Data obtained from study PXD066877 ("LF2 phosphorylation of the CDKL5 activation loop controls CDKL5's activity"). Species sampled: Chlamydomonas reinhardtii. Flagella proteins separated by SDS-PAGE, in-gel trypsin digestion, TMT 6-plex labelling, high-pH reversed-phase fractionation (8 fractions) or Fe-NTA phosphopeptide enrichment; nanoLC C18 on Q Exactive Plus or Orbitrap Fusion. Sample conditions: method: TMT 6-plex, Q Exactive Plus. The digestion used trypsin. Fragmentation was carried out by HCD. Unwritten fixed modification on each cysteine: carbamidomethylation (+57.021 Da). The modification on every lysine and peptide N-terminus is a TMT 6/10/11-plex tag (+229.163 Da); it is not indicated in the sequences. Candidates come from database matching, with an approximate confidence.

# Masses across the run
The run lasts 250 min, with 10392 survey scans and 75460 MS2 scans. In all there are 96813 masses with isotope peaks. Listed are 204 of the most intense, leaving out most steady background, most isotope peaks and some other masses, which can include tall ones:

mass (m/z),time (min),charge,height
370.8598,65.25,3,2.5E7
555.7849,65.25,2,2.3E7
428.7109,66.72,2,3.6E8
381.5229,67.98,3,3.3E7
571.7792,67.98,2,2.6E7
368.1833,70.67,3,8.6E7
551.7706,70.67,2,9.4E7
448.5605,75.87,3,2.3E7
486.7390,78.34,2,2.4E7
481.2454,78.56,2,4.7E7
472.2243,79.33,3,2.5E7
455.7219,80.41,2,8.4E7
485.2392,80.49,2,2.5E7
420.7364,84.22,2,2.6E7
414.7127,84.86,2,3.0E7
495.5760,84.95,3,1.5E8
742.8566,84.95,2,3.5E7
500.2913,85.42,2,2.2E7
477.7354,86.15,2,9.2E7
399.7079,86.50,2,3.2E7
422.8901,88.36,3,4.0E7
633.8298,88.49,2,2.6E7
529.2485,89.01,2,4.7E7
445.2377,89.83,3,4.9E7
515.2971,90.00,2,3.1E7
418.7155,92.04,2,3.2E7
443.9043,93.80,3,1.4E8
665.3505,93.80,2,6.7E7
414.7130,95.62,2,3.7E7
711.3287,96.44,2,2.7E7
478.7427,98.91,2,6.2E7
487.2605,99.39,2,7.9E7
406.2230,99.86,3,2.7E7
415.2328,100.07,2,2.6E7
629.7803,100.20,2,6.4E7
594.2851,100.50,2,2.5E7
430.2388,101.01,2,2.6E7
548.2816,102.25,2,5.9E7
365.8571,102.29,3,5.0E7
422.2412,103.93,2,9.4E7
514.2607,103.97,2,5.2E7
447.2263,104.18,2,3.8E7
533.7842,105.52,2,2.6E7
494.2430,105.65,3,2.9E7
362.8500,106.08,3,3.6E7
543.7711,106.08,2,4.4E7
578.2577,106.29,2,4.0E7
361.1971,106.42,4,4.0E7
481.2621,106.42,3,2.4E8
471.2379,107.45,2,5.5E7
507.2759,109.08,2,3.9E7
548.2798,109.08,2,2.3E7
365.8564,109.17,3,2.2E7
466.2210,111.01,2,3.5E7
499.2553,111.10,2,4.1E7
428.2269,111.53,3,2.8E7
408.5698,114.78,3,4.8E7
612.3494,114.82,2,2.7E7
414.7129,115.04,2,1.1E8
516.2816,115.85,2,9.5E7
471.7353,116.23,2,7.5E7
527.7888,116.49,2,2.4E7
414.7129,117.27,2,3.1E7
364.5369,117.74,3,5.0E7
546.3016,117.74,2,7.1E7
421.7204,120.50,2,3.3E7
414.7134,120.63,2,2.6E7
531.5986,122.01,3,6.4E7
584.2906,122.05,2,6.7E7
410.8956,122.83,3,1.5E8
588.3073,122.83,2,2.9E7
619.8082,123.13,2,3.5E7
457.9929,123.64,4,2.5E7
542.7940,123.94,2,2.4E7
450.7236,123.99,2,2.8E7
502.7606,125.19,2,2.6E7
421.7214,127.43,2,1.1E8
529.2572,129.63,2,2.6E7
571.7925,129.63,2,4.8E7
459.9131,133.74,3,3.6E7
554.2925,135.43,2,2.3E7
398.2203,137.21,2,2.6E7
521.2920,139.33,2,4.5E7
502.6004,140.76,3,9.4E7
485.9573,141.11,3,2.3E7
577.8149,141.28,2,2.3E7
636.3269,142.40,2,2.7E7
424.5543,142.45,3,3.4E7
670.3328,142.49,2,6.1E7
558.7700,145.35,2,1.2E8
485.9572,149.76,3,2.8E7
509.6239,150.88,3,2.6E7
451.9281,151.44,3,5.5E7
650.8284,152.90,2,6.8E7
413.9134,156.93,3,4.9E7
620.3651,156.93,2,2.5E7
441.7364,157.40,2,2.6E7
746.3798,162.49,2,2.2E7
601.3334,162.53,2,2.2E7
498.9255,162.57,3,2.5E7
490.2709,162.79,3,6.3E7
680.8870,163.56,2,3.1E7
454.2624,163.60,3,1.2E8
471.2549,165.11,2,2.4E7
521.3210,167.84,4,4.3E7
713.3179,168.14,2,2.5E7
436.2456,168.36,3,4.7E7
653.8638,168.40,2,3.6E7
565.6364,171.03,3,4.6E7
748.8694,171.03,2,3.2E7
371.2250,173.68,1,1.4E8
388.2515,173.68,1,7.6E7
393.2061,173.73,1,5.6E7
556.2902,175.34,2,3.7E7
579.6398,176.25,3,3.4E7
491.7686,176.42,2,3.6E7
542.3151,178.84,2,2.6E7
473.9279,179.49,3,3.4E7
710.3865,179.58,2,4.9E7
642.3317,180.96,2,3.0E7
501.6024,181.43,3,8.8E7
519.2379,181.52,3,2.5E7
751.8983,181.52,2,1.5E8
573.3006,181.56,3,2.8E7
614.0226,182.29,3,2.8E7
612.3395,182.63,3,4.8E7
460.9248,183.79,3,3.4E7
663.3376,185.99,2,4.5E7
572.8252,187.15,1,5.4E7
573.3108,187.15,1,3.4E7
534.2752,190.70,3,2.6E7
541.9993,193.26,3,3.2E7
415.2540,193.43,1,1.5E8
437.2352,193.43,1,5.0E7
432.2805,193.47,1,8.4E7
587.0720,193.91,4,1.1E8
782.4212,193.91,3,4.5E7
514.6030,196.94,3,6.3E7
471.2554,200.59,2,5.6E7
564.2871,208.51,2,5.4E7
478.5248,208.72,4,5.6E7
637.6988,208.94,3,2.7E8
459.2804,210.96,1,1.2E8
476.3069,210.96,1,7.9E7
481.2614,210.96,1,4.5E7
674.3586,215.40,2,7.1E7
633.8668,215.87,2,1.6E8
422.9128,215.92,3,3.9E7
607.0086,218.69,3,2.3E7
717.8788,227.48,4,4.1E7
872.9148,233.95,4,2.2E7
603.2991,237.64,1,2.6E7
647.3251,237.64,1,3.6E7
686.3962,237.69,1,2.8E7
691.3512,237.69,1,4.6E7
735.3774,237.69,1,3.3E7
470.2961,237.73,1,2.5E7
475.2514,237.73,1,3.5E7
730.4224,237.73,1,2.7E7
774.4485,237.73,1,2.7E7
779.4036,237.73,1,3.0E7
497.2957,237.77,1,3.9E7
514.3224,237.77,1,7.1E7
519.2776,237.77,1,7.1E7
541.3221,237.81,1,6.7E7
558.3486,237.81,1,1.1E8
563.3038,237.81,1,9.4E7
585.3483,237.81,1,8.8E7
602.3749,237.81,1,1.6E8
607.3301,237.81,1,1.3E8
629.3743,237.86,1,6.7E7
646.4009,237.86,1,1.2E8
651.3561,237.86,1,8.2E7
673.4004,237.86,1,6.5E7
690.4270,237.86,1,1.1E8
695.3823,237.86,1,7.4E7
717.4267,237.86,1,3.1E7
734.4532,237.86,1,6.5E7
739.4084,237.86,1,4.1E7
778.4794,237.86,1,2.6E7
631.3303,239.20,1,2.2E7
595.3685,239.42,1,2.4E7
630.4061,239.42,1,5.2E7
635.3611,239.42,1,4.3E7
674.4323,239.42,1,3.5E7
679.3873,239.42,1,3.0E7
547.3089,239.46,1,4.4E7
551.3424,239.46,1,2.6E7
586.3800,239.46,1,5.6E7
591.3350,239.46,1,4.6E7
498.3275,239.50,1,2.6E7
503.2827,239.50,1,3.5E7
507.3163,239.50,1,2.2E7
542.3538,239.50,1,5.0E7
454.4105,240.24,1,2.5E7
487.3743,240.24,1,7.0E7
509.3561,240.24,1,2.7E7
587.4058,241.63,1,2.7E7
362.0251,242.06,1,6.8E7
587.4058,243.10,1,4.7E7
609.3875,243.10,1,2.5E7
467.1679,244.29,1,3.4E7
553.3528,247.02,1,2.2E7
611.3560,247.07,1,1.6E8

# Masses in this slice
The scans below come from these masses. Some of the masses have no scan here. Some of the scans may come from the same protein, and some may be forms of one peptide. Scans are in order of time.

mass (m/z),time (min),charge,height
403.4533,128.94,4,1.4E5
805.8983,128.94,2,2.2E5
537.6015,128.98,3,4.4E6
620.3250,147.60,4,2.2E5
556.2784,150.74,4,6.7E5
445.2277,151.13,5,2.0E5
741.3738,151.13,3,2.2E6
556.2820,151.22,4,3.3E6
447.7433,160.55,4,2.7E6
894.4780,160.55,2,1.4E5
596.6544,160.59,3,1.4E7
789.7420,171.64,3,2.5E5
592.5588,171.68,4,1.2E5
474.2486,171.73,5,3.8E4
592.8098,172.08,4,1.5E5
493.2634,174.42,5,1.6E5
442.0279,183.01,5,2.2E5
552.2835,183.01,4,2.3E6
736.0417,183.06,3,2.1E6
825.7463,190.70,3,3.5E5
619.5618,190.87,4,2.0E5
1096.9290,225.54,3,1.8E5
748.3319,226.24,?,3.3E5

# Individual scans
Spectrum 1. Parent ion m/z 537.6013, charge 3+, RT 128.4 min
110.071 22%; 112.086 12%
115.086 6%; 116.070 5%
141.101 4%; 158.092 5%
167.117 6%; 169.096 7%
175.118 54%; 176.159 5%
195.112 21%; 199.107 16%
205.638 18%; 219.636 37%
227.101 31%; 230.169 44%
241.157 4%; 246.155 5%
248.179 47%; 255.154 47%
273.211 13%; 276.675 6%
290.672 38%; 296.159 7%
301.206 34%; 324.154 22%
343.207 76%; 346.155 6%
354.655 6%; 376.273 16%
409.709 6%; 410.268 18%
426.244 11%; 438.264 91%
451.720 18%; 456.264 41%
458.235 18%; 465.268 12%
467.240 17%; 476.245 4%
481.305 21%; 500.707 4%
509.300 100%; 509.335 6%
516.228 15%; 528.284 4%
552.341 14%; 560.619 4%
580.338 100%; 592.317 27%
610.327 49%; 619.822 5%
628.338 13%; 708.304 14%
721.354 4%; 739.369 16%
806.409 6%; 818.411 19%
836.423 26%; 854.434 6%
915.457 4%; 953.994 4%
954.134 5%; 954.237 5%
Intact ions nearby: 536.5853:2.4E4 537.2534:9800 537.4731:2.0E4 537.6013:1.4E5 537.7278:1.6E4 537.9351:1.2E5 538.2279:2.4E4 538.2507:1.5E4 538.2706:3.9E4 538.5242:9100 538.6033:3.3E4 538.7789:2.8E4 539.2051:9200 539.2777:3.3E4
Peaks accounted for:
175.118  y(1) +R
246.155  y(2) +A
343.207  y(3) +P
708.304  y(6) +PST(ph)
354.655  y(6) 2+
516.228  y(9) 2+ +PPE
301.206  b(1) +A
438.264  b(2) +H
219.636  b(2) 2+
509.300  b(3) +A
255.154  b(3) 2+
580.338  b(4) +A
290.672  b(4) 2+
158.092  y(1)-NH3
426.244  y(4)-H3PO4
610.327  y(6)-H3PO4
739.369  y(7)-H3PO4
836.423  y(8)-H3PO4
467.240  y(9)-H3PO4 2+
273.211  a(1)
410.268  a(2)
481.305  a(3)
552.341  a(4)
141.101  internal AP-CO
167.117  internal PP-CO
169.096  internal AP
195.112  internal PP
199.107  internal PE-CO
227.101  internal PE
324.154  internal PPE
110.071  imm. H
112.086  imm. R-NH3
230.169  tag ion
First choice: AHAAPPEPST(ph)PAR
Est. probability: 90%
Lower-ranked matches: AHAAPPEPS(ph)TPAR (5%)
From: Uncharacterized protein (CHLRE_09g387912v5, A0A2K3DDV8)

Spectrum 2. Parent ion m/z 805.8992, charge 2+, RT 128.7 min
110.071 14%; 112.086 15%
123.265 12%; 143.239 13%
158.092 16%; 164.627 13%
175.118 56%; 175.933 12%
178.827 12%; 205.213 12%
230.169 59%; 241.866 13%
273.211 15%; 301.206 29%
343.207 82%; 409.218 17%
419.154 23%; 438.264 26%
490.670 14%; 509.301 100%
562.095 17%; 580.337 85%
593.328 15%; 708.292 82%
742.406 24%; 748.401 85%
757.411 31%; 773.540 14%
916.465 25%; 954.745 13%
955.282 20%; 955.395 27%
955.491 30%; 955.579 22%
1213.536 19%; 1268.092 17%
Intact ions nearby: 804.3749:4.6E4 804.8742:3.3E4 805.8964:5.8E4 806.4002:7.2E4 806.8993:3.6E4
Same neutral mass as scan 1, in a different charge state and at about the same time. The peaks in common include scan 1's b(1), b(2), b(3), b(4), y(1) and y(3).
Peaks accounted for:
175.118  y(1) +R
343.207  y(3) +PA
301.206  b(1) +A
438.264  b(2) +H
509.301  b(3) +A
580.337  b(4) +A
158.092  y(1)-NH3
273.211  a(1)
110.071  imm. H
112.086  imm. R-NH3
230.169  tag ion
First choice: AHAAPPEPST(ph)PAR
Est. probability: 90%
Lower-ranked matches: AHAAPPEPS(ph)TPAR (10%)
From: Uncharacterized protein (CHLRE_09g387912v5, A0A2K3DDV8)

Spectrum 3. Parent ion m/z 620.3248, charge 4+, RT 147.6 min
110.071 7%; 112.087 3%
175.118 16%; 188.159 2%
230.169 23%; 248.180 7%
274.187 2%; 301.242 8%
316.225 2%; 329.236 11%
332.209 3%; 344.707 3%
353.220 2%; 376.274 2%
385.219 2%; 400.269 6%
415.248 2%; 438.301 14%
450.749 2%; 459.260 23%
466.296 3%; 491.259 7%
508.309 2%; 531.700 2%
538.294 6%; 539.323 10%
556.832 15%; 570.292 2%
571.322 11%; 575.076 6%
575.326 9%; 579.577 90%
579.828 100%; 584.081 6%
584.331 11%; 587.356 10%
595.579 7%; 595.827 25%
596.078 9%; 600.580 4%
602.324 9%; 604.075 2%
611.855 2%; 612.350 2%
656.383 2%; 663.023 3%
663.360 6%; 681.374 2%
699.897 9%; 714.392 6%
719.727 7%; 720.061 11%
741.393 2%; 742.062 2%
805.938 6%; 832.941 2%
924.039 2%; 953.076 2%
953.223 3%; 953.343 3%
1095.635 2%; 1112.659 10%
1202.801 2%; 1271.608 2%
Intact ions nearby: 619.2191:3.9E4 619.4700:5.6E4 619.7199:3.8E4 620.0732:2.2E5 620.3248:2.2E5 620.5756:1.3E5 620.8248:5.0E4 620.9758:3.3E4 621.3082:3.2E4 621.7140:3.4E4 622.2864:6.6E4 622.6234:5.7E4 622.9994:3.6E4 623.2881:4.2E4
Peaks accounted for:
175.118  y(1) +R
274.187  y(2) +V
316.225  y(3) 2+ +K
329.236  b(1) +V
466.296  b(2) +H
385.219  b(4) 2+ +M(ox)R
491.259  b(6) 2+ +PD
570.292  b(8) 2+ +SA
400.269  y(5)-H3PO4 2+
508.309  y(7)-H3PO4 2+
1112.659  y(8)-H3PO4
556.832  y(8)-H3PO4 2+
656.383  y(10)-H3PO4 2+
699.897  y(11)-H3PO4 2+
805.938  y(13)-H3PO4 2+
301.242  a(1)
438.301  a(2)
595.579  parent-H3PO4 4+
604.075  parent-CH4SO 4+
110.071  imm. H
112.087  imm. R-NH3
230.169  tag ion
595.827  parent-H3PO4 4+ iso1
596.078  parent-H3PO4 4+ iso2
First choice: VHM(ox)RPDSAQPSES(ph)VKVR via the M+1 peak
Est. probability: 80%
Lower-ranked matches: VHM(ox)RPDSAQPS(ph)ESVKVR via the M+1 peak (15%)
From: Uncharacterized protein (CHLRE_09g387912v5, A0A2K3DDV8)

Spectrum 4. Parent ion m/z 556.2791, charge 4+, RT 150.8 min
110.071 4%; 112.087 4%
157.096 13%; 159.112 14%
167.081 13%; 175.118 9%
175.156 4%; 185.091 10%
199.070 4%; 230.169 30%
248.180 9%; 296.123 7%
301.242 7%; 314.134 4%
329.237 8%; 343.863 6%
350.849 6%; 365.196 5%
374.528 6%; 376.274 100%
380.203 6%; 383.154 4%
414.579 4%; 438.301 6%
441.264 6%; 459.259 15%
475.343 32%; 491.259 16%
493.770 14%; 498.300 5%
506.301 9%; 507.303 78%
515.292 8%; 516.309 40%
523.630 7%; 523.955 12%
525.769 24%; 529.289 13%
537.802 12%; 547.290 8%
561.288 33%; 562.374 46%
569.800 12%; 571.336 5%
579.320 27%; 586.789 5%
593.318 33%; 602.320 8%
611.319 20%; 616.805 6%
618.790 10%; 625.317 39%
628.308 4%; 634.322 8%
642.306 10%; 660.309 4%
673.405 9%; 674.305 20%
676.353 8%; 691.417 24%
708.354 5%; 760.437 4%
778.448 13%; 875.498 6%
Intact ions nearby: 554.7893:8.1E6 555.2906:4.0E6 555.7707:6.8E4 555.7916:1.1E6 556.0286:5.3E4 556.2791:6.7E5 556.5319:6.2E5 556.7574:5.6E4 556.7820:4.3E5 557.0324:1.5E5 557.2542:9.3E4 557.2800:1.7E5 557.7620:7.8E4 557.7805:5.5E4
Peaks accounted for:
376.274  y(1) +K
475.343  y(2) +V
562.374  y(3) +S
691.417  y(4) +E
778.448  y(5) +S
875.498  y(6) +P
537.802  y(8) 2+ +AQ
329.237  b(1) +V
491.259  b(6) 2+
674.305  b(9) 2+ +S(ph)AQ
673.405  y(4)-H2O
760.437  y(5)-H2O
493.770  y(7)-NH3 2+
529.289  y(8)-NH3 2+
525.769  b(7)-H3PO4 2+
561.288  b(8)-H3PO4 2+
625.317  b(9)-H3PO4 2+
301.242  a(1)
438.301  a(2)
157.096  internal PS-CO
167.081  internal PS-H2O
185.091  internal PS
296.123  internal PSE-H2O
314.134  internal PSE
110.071  imm. H
112.087  imm. R-NH3
230.169  tag ion
First choice: VHM(ox)RPDS(ph)AQPSESVK
Est. probability: 99%
From: Uncharacterized protein (CHLRE_09g387912v5, A0A2K3DDV8)

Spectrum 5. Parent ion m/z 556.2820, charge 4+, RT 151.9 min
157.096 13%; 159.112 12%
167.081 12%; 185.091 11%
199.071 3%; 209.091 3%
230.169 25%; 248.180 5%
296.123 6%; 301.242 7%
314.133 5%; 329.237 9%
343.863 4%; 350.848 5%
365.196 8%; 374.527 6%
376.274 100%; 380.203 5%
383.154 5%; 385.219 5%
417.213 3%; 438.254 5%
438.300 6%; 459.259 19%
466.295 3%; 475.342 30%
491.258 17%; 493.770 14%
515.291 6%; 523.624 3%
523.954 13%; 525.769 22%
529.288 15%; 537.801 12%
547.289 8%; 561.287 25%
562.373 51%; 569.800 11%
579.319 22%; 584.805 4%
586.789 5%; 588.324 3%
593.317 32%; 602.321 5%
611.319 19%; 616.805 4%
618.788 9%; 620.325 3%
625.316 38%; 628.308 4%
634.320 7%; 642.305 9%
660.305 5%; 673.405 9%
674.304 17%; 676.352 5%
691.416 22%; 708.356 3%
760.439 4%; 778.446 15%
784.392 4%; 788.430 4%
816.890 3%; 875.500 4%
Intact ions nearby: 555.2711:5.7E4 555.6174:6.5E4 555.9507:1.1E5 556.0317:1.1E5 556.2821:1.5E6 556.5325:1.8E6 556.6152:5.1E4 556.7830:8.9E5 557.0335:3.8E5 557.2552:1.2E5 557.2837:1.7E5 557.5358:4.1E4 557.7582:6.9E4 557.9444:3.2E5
Same precursor as scan 4. The peaks in common include scan 4's b(9) 2+, y(1), y(2), y(3), y(4), y(5), y(6) and y(8) 2+.
Peaks accounted for:
376.274  y(1) +K
475.342  y(2) +V
562.373  y(3) +S
691.416  y(4) +E
778.446  y(5) +S
875.500  y(6) +P
438.254  y(6) 2+
537.801  y(8) 2+ +AQ
329.237  b(1) +V
466.295  b(2) +H
385.219  b(4) 2+ +M(ox)R
491.258  b(6) 2+ +PD
674.304  b(9) 2+ +S(ph)AQ
673.405  y(4)-H2O
760.439  y(5)-H2O
493.770  y(7)-NH3 2+
529.288  y(8)-NH3 2+
525.769  b(7)-H3PO4 2+
561.287  b(8)-H3PO4 2+
625.316  b(9)-H3PO4 2+
301.242  a(1)
438.300  a(2)
157.096  internal PS-CO
167.081  internal PS-H2O
185.091  internal PS
296.123  internal PSE-H2O
314.133  internal PSE
230.169  tag ion
First choice: VHM(ox)RPDS(ph)AQPSESVK
Est. probability: 99%
From: Uncharacterized protein (CHLRE_09g387912v5, A0A2K3DDV8)

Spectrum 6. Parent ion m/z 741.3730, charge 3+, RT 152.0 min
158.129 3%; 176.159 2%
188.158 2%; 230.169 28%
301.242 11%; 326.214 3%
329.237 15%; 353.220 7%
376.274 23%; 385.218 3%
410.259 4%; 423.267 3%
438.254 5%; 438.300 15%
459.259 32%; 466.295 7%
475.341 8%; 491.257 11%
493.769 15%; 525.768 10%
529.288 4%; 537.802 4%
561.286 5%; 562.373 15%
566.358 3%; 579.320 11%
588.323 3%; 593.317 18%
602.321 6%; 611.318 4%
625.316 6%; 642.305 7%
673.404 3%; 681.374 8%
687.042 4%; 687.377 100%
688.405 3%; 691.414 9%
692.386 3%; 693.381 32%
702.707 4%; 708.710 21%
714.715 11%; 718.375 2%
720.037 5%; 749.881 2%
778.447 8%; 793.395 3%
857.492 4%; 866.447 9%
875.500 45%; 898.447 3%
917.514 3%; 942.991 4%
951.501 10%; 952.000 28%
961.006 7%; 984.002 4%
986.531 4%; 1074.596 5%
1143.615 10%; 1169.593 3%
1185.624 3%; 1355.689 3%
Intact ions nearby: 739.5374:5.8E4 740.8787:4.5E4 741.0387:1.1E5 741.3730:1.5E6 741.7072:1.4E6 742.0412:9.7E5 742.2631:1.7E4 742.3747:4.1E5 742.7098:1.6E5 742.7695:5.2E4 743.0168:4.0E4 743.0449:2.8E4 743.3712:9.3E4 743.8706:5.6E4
The same neutral mass as scan 5, at another charge and at about the same time. The peaks in common include that scan's y(1), y(2), y(3), y(4), y(5), y(6), y(6) 2+ and y(8) 2+.
Peaks accounted for:
376.274  y(1) +K
475.341  y(2) +V
562.373  y(3) +S
691.414  y(4) +E
778.447  y(5) +S
875.500  y(6) +P
438.254  y(6) 2+
1074.596  y(8) +AQ
537.802  y(8) 2+
329.237  b(1) +V
466.295  b(2) +H
385.218  b(4) 2+ +M(ox)R
491.257  b(6) 2+ +PD
673.404  y(4)-H2O
857.492  y(6)-H2O
986.531  y(7)-NH3
493.769  y(7)-NH3 2+
529.288  y(8)-NH3 2+
1143.615  y(9)-H3PO4
1355.689  y(11)-H3PO4
898.447  y(14)-H3PO4 2+
917.514  b(6)-CH4SO
525.768  b(7)-H3PO4 2+
561.286  b(8)-H3PO4 2+
625.316  b(9)-H3PO4 2+
301.242  a(1)
438.300  a(2)
708.710  parent-H3PO4 3+
720.037  parent-CH4SO 3+
230.169  tag ion
First choice: VHM(ox)RPDS(ph)AQPSESVK
Est. probability: 99%
From: Uncharacterized protein (CHLRE_09g387912v5, A0A2K3DDV8)

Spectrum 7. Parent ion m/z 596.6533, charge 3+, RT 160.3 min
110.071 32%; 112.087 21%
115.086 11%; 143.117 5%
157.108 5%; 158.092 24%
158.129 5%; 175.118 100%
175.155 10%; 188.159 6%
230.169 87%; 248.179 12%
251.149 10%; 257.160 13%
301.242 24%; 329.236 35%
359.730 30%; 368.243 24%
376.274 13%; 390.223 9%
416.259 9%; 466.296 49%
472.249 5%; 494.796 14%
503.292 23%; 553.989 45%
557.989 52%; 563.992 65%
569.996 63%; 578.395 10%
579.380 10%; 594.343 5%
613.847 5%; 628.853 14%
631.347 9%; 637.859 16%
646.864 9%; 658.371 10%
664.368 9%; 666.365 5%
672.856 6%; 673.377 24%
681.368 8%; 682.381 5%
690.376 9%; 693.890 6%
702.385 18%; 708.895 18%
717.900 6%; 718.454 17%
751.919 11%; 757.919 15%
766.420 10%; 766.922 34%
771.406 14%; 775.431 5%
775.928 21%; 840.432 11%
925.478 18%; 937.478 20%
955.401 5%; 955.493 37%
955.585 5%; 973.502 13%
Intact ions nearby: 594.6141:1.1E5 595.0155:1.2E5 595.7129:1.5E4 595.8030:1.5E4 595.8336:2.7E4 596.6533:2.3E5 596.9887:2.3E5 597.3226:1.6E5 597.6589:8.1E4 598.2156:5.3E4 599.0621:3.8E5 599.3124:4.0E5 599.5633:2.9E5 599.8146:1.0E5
Peaks accounted for:
175.118  y(1) +R
416.259  y(4) +AAV
503.292  y(5) +S
631.347  y(6) +Q
702.385  y(7) +A
329.236  b(1) +V
466.296  b(2) +H
579.380  b(3) +L
368.243  b(4) 2+ +R
157.108  y(1)-H2O
158.092  y(1)-NH3
257.160  y(2)-NH3
771.406  y(8)-H3PO4
955.493  y(10)-H3PO4
681.368  y(13)-H3PO4 2+
718.454  b(4)-NH3
359.730  b(4)-NH3 2+
494.796  b(7)-H3PO4 2+
594.343  b(9)-H3PO4 2+
637.859  b(10)-H3PO4 2+
673.377  b(11)-H3PO4 2+
708.895  b(12)-H3PO4 2+
301.242  a(1)
563.992  parent-H3PO4 3+
251.149  internal HL
110.071  imm. H
112.087  imm. R-NH3
230.169  tag ion
First choice: VHLRPSS(ph)AQSAAVR
Est. probability: 95%
From: Uncharacterized protein (CHLRE_09g387912v5, A0A2K3DDV8)

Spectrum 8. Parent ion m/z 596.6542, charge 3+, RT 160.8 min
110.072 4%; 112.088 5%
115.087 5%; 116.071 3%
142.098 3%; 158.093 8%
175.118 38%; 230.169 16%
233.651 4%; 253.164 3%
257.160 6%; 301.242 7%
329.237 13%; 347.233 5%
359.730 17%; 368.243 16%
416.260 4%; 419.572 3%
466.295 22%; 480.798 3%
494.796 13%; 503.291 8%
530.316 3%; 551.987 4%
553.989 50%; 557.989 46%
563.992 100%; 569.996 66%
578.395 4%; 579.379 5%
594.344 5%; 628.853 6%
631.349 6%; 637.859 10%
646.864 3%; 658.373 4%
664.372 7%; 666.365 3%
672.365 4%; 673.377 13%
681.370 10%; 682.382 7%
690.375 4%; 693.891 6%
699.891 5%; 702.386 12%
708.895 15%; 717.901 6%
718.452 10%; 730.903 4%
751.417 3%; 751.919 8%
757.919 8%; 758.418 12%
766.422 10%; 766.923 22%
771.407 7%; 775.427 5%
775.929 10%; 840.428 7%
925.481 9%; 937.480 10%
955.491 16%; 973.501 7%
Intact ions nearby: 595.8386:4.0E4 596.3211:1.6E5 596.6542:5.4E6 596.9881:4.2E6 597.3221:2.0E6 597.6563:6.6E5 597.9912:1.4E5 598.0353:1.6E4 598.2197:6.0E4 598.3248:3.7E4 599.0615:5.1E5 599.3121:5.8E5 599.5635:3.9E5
The same precursor as scan 7. Recurring here: that scan's b(2), b(3), b(4) 2+, y(1), y(4), y(5), y(6) and y(7).
Peaks accounted for:
175.118  y(1) +R
416.260  y(4) +AAV
503.291  y(5) +S
631.349  y(6) +Q
702.386  y(7) +A
329.237  b(1) +V
466.295  b(2) +H
233.651  b(2) 2+
579.379  b(3) +L
368.243  b(4) 2+ +R
158.093  y(1)-NH3
257.160  y(2)-NH3
771.407  y(8)-H3PO4
955.491  y(10)-H3PO4
681.370  y(13)-H3PO4 2+
718.452  b(4)-NH3
359.730  b(4)-NH3 2+
494.796  b(7)-H3PO4 2+
530.316  b(8)-H3PO4 2+
594.344  b(9)-H3PO4 2+
637.859  b(10)-H3PO4 2+
673.377  b(11)-H3PO4 2+
708.895  b(12)-H3PO4 2+
301.242  a(1)
563.992  parent-H3PO4 3+
110.072  imm. H
112.088  imm. R-NH3
230.169  tag ion
First choice: VHLRPSS(ph)AQSAAVR
Est. probability: 95%
From: Uncharacterized protein (CHLRE_09g387912v5, A0A2K3DDV8)

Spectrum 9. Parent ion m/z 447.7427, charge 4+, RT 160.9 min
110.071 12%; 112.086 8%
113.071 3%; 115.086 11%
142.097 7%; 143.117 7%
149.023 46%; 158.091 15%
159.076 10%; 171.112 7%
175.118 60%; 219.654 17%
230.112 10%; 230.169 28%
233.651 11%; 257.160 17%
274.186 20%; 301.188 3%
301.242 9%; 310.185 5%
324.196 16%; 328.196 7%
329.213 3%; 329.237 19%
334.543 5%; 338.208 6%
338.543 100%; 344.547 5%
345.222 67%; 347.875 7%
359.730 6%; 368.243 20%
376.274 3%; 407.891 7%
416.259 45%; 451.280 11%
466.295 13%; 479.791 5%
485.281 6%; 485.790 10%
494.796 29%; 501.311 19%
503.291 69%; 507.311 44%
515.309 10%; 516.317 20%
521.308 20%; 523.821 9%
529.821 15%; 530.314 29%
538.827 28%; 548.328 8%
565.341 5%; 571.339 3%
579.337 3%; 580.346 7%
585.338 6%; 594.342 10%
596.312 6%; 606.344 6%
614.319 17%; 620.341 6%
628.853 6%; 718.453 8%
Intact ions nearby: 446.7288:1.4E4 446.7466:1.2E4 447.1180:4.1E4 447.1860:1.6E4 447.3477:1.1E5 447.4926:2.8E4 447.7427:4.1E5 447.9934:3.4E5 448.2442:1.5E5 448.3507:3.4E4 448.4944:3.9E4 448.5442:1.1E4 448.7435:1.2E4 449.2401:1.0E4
Same neutral mass as scan 8, in a different charge state and at about the same time. A modification may sit on another residue here, which would move the fragments between the two sites. Recurring here: that scan's b(1), b(2), b(2) 2+, b(4) 2+, y(1), y(4) and y(5).
Peaks accounted for:
175.118  y(1) +R
274.186  y(2) +V
345.222  y(3) +A
416.259  y(4) +A
503.291  y(5) +S
329.237  b(1) +V
466.295  b(2) +H
233.651  b(2) 2+
368.243  b(4) 2+ +LR
158.091  y(1)-NH3
257.160  y(2)-NH3
328.196  y(3)-NH3
485.281  y(5)-H2O
614.319  y(6)-NH3
718.453  b(4)-NH3
359.730  b(4)-NH3 2+
451.280  b(6)-H3PO4 2+
494.796  b(7)-H3PO4 2+
530.314  b(8)-H3PO4 2+
594.342  b(9)-H3PO4 2+
301.242  a(1)
143.117  internal AV-CO
159.076  internal SA
171.112  internal AV
230.112  internal SAA
110.071  imm. H
112.086  imm. R-NH3
230.169  tag ion
First choice: VHLRPS(ph)SAQSAAVR
Est. probability: 85%
Lower-ranked matches: VHLRPSS(ph)AQSAAVR (15%)
From: Uncharacterized protein (CHLRE_09g387912v5, A0A2K3DDV8)

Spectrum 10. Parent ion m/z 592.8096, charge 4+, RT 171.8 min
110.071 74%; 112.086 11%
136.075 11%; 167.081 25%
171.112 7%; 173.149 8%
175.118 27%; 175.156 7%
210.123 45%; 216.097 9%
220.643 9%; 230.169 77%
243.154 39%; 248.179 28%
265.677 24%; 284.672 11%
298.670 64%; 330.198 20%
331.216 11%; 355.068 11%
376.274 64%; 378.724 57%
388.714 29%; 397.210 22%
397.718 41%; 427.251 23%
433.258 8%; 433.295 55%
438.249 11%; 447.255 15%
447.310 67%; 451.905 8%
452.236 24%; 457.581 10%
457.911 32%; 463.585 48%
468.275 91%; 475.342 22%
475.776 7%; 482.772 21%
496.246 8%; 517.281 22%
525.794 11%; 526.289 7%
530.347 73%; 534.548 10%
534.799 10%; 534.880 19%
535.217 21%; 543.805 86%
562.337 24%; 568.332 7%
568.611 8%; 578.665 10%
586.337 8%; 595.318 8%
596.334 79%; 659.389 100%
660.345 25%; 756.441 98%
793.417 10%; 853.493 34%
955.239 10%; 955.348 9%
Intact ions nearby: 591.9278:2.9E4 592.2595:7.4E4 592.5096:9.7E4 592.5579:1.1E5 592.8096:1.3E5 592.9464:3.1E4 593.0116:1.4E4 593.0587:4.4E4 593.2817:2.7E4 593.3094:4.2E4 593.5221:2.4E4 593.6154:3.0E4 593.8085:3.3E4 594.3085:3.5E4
Peaks accounted for:
376.274  y(1) +K
447.310  y(2) +A
562.337  y(3) +D
659.389  y(4) +P
330.198  y(4) 2+
756.441  y(5) +P
378.724  y(5) 2+
853.493  y(6) +P
427.251  y(6) 2+
475.776  y(7) 2+ +P
331.216  b(1) +T
468.275  b(2) +H
596.334  b(3) +Q
298.670  b(3) 2+
397.718  b(5) 2+ +PT
447.255  b(6) 2+ +V
482.772  b(7) 2+ +A
388.714  b(5)-H2O 2+
438.249  b(6)-H2O 2+
517.281  b(8)-H3PO4 2+
660.345  b(11)-H3PO4 2+
568.332  a(3)
171.112  internal VA
110.071  imm. H
230.169  tag ion
First choice: THQPTVAS(ph)QASPPPPDAK via the M+1 peak
Est. probability: 55%
Lower-ranked matches: THQPTVASQAS(ph)PPPPDAK via the M+1 peak (40%); THQPT(ph)VASQASPPPPDAK via the M+1 peak (5%)
From: Uncharacterized protein (CHLRE_09g387912v5, A0A2K3DDV8)

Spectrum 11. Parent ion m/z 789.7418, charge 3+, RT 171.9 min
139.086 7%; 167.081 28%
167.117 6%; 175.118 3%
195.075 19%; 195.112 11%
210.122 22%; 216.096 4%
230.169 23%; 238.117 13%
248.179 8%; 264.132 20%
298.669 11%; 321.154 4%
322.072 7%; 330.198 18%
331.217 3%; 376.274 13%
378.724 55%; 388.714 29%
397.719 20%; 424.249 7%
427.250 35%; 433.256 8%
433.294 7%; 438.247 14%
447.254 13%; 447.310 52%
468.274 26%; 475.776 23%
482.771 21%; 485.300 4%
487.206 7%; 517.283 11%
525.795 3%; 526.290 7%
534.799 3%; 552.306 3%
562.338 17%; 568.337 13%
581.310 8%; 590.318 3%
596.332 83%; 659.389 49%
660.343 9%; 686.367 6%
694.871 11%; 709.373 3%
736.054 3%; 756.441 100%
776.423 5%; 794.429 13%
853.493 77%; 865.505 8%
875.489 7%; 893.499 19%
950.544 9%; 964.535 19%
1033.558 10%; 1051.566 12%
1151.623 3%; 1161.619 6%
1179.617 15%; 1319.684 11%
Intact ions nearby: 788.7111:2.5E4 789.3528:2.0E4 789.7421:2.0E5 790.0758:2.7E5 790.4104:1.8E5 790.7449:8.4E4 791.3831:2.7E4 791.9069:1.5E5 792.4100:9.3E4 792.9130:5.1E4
Peaks accounted for:
376.274  y(1) +K
447.310  y(2) +A
562.338  y(3) +D
659.389  y(4) +P
330.198  y(4) 2+
756.441  y(5) +P
378.724  y(5) 2+
853.493  y(6) +P
427.250  y(6) 2+
950.544  y(7) +P
475.776  y(7) 2+
331.217  b(1) +T
468.274  b(2) +H
596.332  b(3) +Q
298.669  b(3) 2+
794.429  b(5) +PT
397.719  b(5) 2+
893.499  b(6) +V
447.254  b(6) 2+
964.535  b(7) +A
482.771  b(7) 2+
1051.566  b(8) +S
526.290  b(8) 2+
1179.617  b(9) +Q
590.318  b(9) 2+
776.423  b(5)-H2O
388.714  b(5)-H2O 2+
875.489  b(6)-H2O
438.247  b(6)-H2O 2+
1033.558  b(8)-H2O
517.283  b(8)-H2O 2+
1161.619  b(9)-H2O
581.310  b(9)-H2O 2+
1319.684  b(11)-H3PO4
660.343  b(11)-H3PO4 2+
568.337  a(3)
865.505  a(6)
1151.623  a(9)
167.117  internal PP-CO
195.112  internal PP
216.096  internal SQ
230.169  tag ion
First choice: THQPTVASQAS(ph)PPPPDAK
Est. probability: 99%
From: Uncharacterized protein (CHLRE_09g387912v5, A0A2K3DDV8)

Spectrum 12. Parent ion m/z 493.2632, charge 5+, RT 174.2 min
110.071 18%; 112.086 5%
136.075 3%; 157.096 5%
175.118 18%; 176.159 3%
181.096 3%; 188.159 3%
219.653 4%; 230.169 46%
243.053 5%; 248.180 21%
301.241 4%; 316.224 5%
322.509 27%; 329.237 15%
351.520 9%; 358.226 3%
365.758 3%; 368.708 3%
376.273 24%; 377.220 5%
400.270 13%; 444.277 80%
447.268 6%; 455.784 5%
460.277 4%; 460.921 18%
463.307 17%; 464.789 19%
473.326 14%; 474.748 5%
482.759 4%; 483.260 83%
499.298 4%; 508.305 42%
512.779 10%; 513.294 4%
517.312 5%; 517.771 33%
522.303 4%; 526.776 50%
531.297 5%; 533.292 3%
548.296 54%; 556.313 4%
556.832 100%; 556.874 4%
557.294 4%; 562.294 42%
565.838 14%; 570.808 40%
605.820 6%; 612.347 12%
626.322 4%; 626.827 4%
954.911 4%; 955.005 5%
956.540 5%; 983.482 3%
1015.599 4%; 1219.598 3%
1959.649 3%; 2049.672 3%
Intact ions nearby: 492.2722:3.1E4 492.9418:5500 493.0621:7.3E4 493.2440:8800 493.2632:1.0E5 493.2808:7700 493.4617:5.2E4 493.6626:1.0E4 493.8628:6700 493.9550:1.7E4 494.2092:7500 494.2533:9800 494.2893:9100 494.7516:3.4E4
Peaks accounted for:
175.118  y(1) +R
316.224  y(3) 2+ +KV
365.758  y(4) 2+ +V
557.294  y(7) 2+ +SES(ph)
605.820  y(8) 2+ +P
329.237  b(1) +V
377.220  b(4) 2+ +HMR
483.260  b(6) 2+ +PD
322.509  b(6) 3+
526.776  b(7) 2+ +S
351.520  b(7) 3+
562.294  b(8) 2+ +A
626.322  b(9) 2+ +Q
400.270  y(5)-H3PO4 2+
464.789  y(6)-H3PO4 2+
1015.599  y(7)-H3PO4
508.305  y(7)-H3PO4 2+
556.832  y(8)-H3PO4 2+
368.708  b(4)-NH3 2+
474.748  b(6)-NH3 2+
517.771  b(7)-H2O 2+
301.241  a(1)
110.071  imm. H
112.086  imm. R-NH3
230.169  tag ion
626.827  b(9) 2+ iso1
First choice: VHMRPDSAQPSES(ph)VKVR via the M+1 peak
Est. probability: 90%
From: Uncharacterized protein (CHLRE_09g387912v5, A0A2K3DDV8)

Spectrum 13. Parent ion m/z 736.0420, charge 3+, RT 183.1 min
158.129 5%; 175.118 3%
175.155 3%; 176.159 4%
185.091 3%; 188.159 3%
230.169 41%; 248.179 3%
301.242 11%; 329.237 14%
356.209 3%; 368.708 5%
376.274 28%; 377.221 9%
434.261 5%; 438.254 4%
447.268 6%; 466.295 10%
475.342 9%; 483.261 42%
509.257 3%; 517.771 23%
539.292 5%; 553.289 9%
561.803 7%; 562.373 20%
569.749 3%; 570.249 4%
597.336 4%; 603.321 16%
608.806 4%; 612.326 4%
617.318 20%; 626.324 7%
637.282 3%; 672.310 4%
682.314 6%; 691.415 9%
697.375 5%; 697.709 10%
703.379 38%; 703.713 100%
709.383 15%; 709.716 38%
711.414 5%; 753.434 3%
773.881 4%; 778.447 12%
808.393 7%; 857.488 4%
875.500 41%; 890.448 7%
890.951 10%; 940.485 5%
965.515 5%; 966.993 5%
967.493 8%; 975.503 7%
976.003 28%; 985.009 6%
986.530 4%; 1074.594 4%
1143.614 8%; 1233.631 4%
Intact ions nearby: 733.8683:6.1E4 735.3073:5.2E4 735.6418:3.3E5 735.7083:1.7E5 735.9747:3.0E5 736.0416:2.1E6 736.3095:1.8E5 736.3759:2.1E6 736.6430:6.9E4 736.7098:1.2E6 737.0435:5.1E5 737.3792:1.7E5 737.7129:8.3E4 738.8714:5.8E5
Against scan 4, this peptide measures about 15.98 Da lighter. Recurring here: scan 4's b(1), y(1), y(2), y(3), y(4), y(5) and y(6). Shifted by that mass, divided by the ion's charge: scan 4's b(6) 2+ to 483.261.
Peaks accounted for:
376.274  y(1) +K
475.342  y(2) +V
562.373  y(3) +S
691.415  y(4) +E
778.447  y(5) +S
875.500  y(6) +P
438.254  y(6) 2+
1074.594  y(8) +AQ
329.237  b(1) +V
466.295  b(2) +H
597.336  b(3) +M
753.434  b(4) +R
377.221  b(4) 2+
965.515  b(6) +PD
483.261  b(6) 2+
857.488  y(6)-H2O
986.530  y(7)-NH3
1143.614  y(9)-H3PO4
890.448  y(14)-H3PO4 2+
368.708  b(4)-NH3 2+
517.771  b(7)-H3PO4 2+
553.289  b(8)-H3PO4 2+
1233.631  b(9)-H3PO4
617.318  b(9)-H3PO4 2+
773.881  b(12)-H3PO4 2+
301.242  a(1)
703.379  parent-H3PO4 3+
185.091  internal PS
230.169  tag ion
890.951  y(14)-H3PO4 2+ iso1
First choice: VHMRPDS(ph)AQPSESVK
Est. probability: 99%
From: Uncharacterized protein (CHLRE_09g387912v5, A0A2K3DDV8)

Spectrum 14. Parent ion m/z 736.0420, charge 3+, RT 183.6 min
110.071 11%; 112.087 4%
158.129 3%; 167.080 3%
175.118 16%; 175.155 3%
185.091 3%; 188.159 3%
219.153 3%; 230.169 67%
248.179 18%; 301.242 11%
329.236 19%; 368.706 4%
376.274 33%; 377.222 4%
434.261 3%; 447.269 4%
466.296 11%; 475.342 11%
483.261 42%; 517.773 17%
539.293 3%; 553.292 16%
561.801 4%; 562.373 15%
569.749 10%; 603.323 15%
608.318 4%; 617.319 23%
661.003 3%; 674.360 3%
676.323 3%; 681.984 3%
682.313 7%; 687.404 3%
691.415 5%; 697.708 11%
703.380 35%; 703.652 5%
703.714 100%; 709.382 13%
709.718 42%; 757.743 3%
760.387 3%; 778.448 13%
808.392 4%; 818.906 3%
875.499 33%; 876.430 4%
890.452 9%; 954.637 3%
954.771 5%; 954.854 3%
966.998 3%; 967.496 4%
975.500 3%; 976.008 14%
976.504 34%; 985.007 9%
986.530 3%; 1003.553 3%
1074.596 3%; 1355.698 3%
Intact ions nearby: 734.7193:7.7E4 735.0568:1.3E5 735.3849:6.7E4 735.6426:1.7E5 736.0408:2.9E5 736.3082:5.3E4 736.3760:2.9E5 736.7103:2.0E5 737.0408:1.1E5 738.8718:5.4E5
The same precursor as scan 13. The peaks in common include that scan's b(6) 2+, y(1), y(2), y(3), y(4), y(5), y(6) and y(8).
Peaks accounted for:
376.274  y(1) +K
475.342  y(2) +V
562.373  y(3) +S
691.415  y(4) +E
778.448  y(5) +S
875.499  y(6) +P
1003.553  y(7) +Q
1074.596  y(8) +A
329.236  b(1) +V
466.296  b(2) +H
377.222  b(4) 2+ +MR
483.261  b(6) 2+ +PD
986.530  y(7)-NH3
1355.698  y(11)-H3PO4
890.452  y(14)-H3PO4 2+
368.706  b(4)-NH3 2+
517.773  b(7)-H3PO4 2+
553.292  b(8)-H3PO4 2+
617.319  b(9)-H3PO4 2+
301.242  a(1)
703.380  parent-H3PO4 3+
167.080  internal PS-H2O
185.091  internal PS
110.071  imm. H
112.087  imm. R-NH3
230.169  tag ion
First choice: VHMRPDS(ph)AQPSESVK
Est. probability: 99%
From: Uncharacterized protein (CHLRE_09g387912v5, A0A2K3DDV8)

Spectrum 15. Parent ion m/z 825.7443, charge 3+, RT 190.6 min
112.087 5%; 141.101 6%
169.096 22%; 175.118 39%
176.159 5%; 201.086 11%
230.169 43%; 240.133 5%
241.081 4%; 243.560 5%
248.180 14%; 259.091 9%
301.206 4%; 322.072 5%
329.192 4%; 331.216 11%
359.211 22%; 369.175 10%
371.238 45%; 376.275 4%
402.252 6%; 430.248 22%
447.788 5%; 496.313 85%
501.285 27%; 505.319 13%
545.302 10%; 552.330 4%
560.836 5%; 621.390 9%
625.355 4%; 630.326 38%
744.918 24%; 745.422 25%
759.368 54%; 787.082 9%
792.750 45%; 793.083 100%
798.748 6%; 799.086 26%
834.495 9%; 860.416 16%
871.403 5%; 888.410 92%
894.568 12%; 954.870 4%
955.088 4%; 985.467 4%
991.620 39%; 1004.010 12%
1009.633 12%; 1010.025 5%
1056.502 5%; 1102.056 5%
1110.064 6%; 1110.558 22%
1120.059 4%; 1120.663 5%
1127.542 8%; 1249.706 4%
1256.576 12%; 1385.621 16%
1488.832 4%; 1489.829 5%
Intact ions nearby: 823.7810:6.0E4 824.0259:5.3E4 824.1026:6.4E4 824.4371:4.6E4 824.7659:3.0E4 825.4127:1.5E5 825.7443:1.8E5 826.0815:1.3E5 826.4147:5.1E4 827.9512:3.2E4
Peaks accounted for:
175.118  y(1) +R
371.238  y(3) +PV
545.302  y(7) 2+
359.211  b(1) +E
430.248  b(2) +A
501.285  b(3) +A
630.326  b(4) +E
759.368  b(5) +E
888.410  b(6) +E
985.467  b(7) +P
1056.502  b(8) +A
1127.542  b(9) +A
1256.576  b(10) +E
1385.621  b(11) +E
894.568  y(6)-H3PO4
447.788  y(6)-H3PO4 2+
991.620  y(7)-H3PO4
496.313  y(7)-H3PO4 2+
1120.663  y(8)-H3PO4
560.836  y(8)-H3PO4 2+
1249.706  y(9)-H3PO4
625.355  y(9)-H3PO4 2+
1488.832  y(12)-H3PO4
744.918  y(12)-H3PO4 2+
331.216  a(1)
402.252  a(2)
860.416  a(6)
792.750  parent-H3PO4 3+
141.101  internal PA-CO
169.096  internal PA
201.086  internal AE
240.133  internal PAA
241.081  internal EE-H2O
259.091  internal EE
369.175  internal EPAA
112.087  imm. R-NH3
230.169  tag ion
745.422  y(12)-H3PO4 2+ iso1
793.083  parent-H3PO4 3+ iso1
1489.829  y(12)-H3PO4 iso1
First choice: EAAEEEPAAEEPPKS(ph)PVR via the M+1 peak
Est. probability: 99%
From: Uncharacterized protein (CHLRE_09g387912v5, A0A2K3DDV8)

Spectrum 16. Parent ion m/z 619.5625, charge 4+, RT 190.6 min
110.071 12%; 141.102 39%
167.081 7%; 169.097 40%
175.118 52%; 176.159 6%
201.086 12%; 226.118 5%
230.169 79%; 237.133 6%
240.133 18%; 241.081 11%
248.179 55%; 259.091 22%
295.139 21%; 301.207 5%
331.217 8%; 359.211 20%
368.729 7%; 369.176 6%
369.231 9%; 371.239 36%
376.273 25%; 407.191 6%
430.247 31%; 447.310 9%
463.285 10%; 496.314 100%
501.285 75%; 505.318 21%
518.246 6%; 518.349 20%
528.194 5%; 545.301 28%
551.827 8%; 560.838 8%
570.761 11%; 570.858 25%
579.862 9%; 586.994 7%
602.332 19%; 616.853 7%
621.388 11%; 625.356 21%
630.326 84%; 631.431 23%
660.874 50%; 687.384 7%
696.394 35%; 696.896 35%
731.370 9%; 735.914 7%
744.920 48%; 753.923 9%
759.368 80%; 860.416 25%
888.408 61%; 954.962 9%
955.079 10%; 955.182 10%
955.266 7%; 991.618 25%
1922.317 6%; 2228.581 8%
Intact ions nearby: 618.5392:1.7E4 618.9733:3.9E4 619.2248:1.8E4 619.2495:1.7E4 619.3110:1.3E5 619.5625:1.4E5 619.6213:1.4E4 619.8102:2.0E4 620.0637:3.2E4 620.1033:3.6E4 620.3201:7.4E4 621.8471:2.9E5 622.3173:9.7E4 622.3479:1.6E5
Peaks accounted for:
175.118  y(1) +R
371.239  y(3) +PV
545.301  y(7) 2+
359.211  b(1) +E
430.247  b(2) +A
501.285  b(3) +A
630.326  b(4) +E
759.368  b(5) +E
888.408  b(6) +E
991.618  y(7)-H3PO4
496.314  y(7)-H3PO4 2+
560.838  y(8)-H3PO4 2+
625.356  y(9)-H3PO4 2+
660.874  y(10)-H3PO4 2+
696.394  y(11)-H3PO4 2+
744.920  y(12)-H3PO4 2+
331.217  a(1)
602.332  a(4)
731.370  a(5)
860.416  a(6)
141.102  internal PA-CO
169.097  internal PA
201.086  internal AE
240.133  internal PAA
241.081  internal EE-H2O
259.091  internal EE
369.176  internal EPAA
230.169  tag ion
696.896  y(11)-H3PO4 2+ iso1
First choice: EAAEEEPAAEEPPKS(ph)PVR via the M+1 peak
Est. probability: 99%
From: Uncharacterized protein (CHLRE_09g387912v5, A0A2K3DDV8)

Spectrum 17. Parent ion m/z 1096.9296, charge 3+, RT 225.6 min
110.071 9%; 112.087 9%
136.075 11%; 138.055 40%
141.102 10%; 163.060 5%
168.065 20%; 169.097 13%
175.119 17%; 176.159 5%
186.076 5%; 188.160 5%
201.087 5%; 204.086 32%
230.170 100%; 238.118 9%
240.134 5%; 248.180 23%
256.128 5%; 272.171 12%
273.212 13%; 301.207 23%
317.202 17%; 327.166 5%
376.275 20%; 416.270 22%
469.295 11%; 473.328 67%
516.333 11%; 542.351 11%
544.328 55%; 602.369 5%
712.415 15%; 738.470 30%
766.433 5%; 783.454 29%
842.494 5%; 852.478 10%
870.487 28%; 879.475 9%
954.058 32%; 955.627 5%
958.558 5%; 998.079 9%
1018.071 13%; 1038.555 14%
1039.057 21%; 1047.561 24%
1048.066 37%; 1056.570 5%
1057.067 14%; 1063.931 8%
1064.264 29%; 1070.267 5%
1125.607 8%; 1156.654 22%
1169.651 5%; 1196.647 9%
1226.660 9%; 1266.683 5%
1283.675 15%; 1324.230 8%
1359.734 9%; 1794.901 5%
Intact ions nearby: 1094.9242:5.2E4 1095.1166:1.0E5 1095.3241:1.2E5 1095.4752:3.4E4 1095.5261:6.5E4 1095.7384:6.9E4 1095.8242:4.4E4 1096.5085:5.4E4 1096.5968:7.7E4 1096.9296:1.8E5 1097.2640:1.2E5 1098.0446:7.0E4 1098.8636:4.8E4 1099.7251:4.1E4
Peaks accounted for:
376.275  y(1) +K
473.328  y(2) +P
317.202  b(1) +S
416.270  b(2) +V
544.328  b(3) +Q
712.415  b(5) +PA
783.454  b(6) +A
870.487  b(7) +S
1125.607  b(10) +PSA
1196.647  b(11) +A
1283.675  b(12) +S
1226.660  b(22) 2+
542.351  y(3)-H3PO4
738.470  y(5)-H3PO4
958.558  y(7)-H3PO4
1156.654  y(9)-H3PO4
954.058  y(15)-H3PO4 2+
766.433  b(6)-NH3
852.478  b(7)-H2O
1266.683  b(23)-NH3 2+
516.333  a(3)
842.494  a(7)
1063.931  parent-H3PO4 3+
141.102  internal PA-CO
169.097  internal PA
238.118  internal ASP-H2O
240.134  internal PAA
256.128  internal ASP
327.166  internal PAAS
136.075  imm. Y
230.170  tag ion
1064.264  parent-H3PO4 3+ iso1
First choice: SVQPAASPSAASPPAGAKPTGYPVS(ph)PK via the M+1 peak
Est. probability: 99%
From: Uncharacterized protein (CHLRE_09g387912v5, A0A2K3DDV8)

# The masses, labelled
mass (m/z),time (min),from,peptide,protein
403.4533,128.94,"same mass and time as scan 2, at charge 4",AHAAPPEPST(ph)PAR (site uncertain),Uncharacterized protein (A0A2K3DDV8)
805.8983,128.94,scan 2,AHAAPPEPST(ph)PAR (site uncertain),Uncharacterized protein (A0A2K3DDV8)
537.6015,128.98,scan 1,AHAAPPEPST(ph)PAR (site uncertain),Uncharacterized protein (A0A2K3DDV8)
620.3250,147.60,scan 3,VHM(ox)RPDSAQPSES(ph)VKVR via the M+1 peak (site uncertain),Uncharacterized protein (A0A2K3DDV8)
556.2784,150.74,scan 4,VHM(ox)RPDS(ph)AQPSESVK,Uncharacterized protein (A0A2K3DDV8)
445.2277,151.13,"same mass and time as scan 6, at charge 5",VHM(ox)RPDS(ph)AQPSESVK,Uncharacterized protein (A0A2K3DDV8)
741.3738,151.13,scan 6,VHM(ox)RPDS(ph)AQPSESVK,Uncharacterized protein (A0A2K3DDV8)
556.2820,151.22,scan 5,VHM(ox)RPDS(ph)AQPSESVK,Uncharacterized protein (A0A2K3DDV8)
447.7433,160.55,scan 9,VHLRPS(ph)SAQSAAVR (site uncertain),Uncharacterized protein (A0A2K3DDV8)
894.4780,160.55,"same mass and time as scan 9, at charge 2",VHLRPS(ph)SAQSAAVR (site uncertain),Uncharacterized protein (A0A2K3DDV8)
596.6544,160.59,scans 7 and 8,VHLRPSS(ph)AQSAAVR,Uncharacterized protein (A0A2K3DDV8)
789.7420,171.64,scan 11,THQPTVASQAS(ph)PPPPDAK,Uncharacterized protein (A0A2K3DDV8)
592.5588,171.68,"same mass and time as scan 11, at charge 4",THQPTVASQAS(ph)PPPPDAK,Uncharacterized protein (A0A2K3DDV8)
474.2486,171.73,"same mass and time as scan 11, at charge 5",THQPTVASQAS(ph)PPPPDAK,Uncharacterized protein (A0A2K3DDV8)
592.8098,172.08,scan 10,THQPTVAS(ph)QASPPPPDAK via the M+1 peak (site uncertain),Uncharacterized protein (A0A2K3DDV8)
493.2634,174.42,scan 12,VHMRPDSAQPSES(ph)VKVR via the M+1 peak,Uncharacterized protein (A0A2K3DDV8)
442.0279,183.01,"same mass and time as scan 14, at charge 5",VHMRPDS(ph)AQPSESVK,Uncharacterized protein (A0A2K3DDV8)
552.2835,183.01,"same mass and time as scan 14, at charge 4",VHMRPDS(ph)AQPSESVK,Uncharacterized protein (A0A2K3DDV8)
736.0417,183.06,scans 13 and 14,VHMRPDS(ph)AQPSESVK,Uncharacterized protein (A0A2K3DDV8)
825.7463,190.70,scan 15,EAAEEEPAAEEPPKS(ph)PVR via the M+1 peak,Uncharacterized protein (A0A2K3DDV8)
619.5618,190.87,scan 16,EAAEEEPAAEEPPKS(ph)PVR via the M+1 peak,Uncharacterized protein (A0A2K3DDV8)
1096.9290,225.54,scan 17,SVQPAASPSAASPPAGAKPTGYPVS(ph)PK via the M+1 peak,Uncharacterized protein (A0A2K3DDV8)
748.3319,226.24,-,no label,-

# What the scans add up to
- Scans 1, 2, 3, 4, 5, 6, 7, 8, 9, 10, 11, 12, 13, 14, 15, 16 and 17: 7 peptides of Uncharacterized protein (CHLRE_09g387912v5, A0A2K3DDV8). These scans cover residues 479-505, 513-530, 585-597, 803-816 and 1385-1419 of its 1492 residues.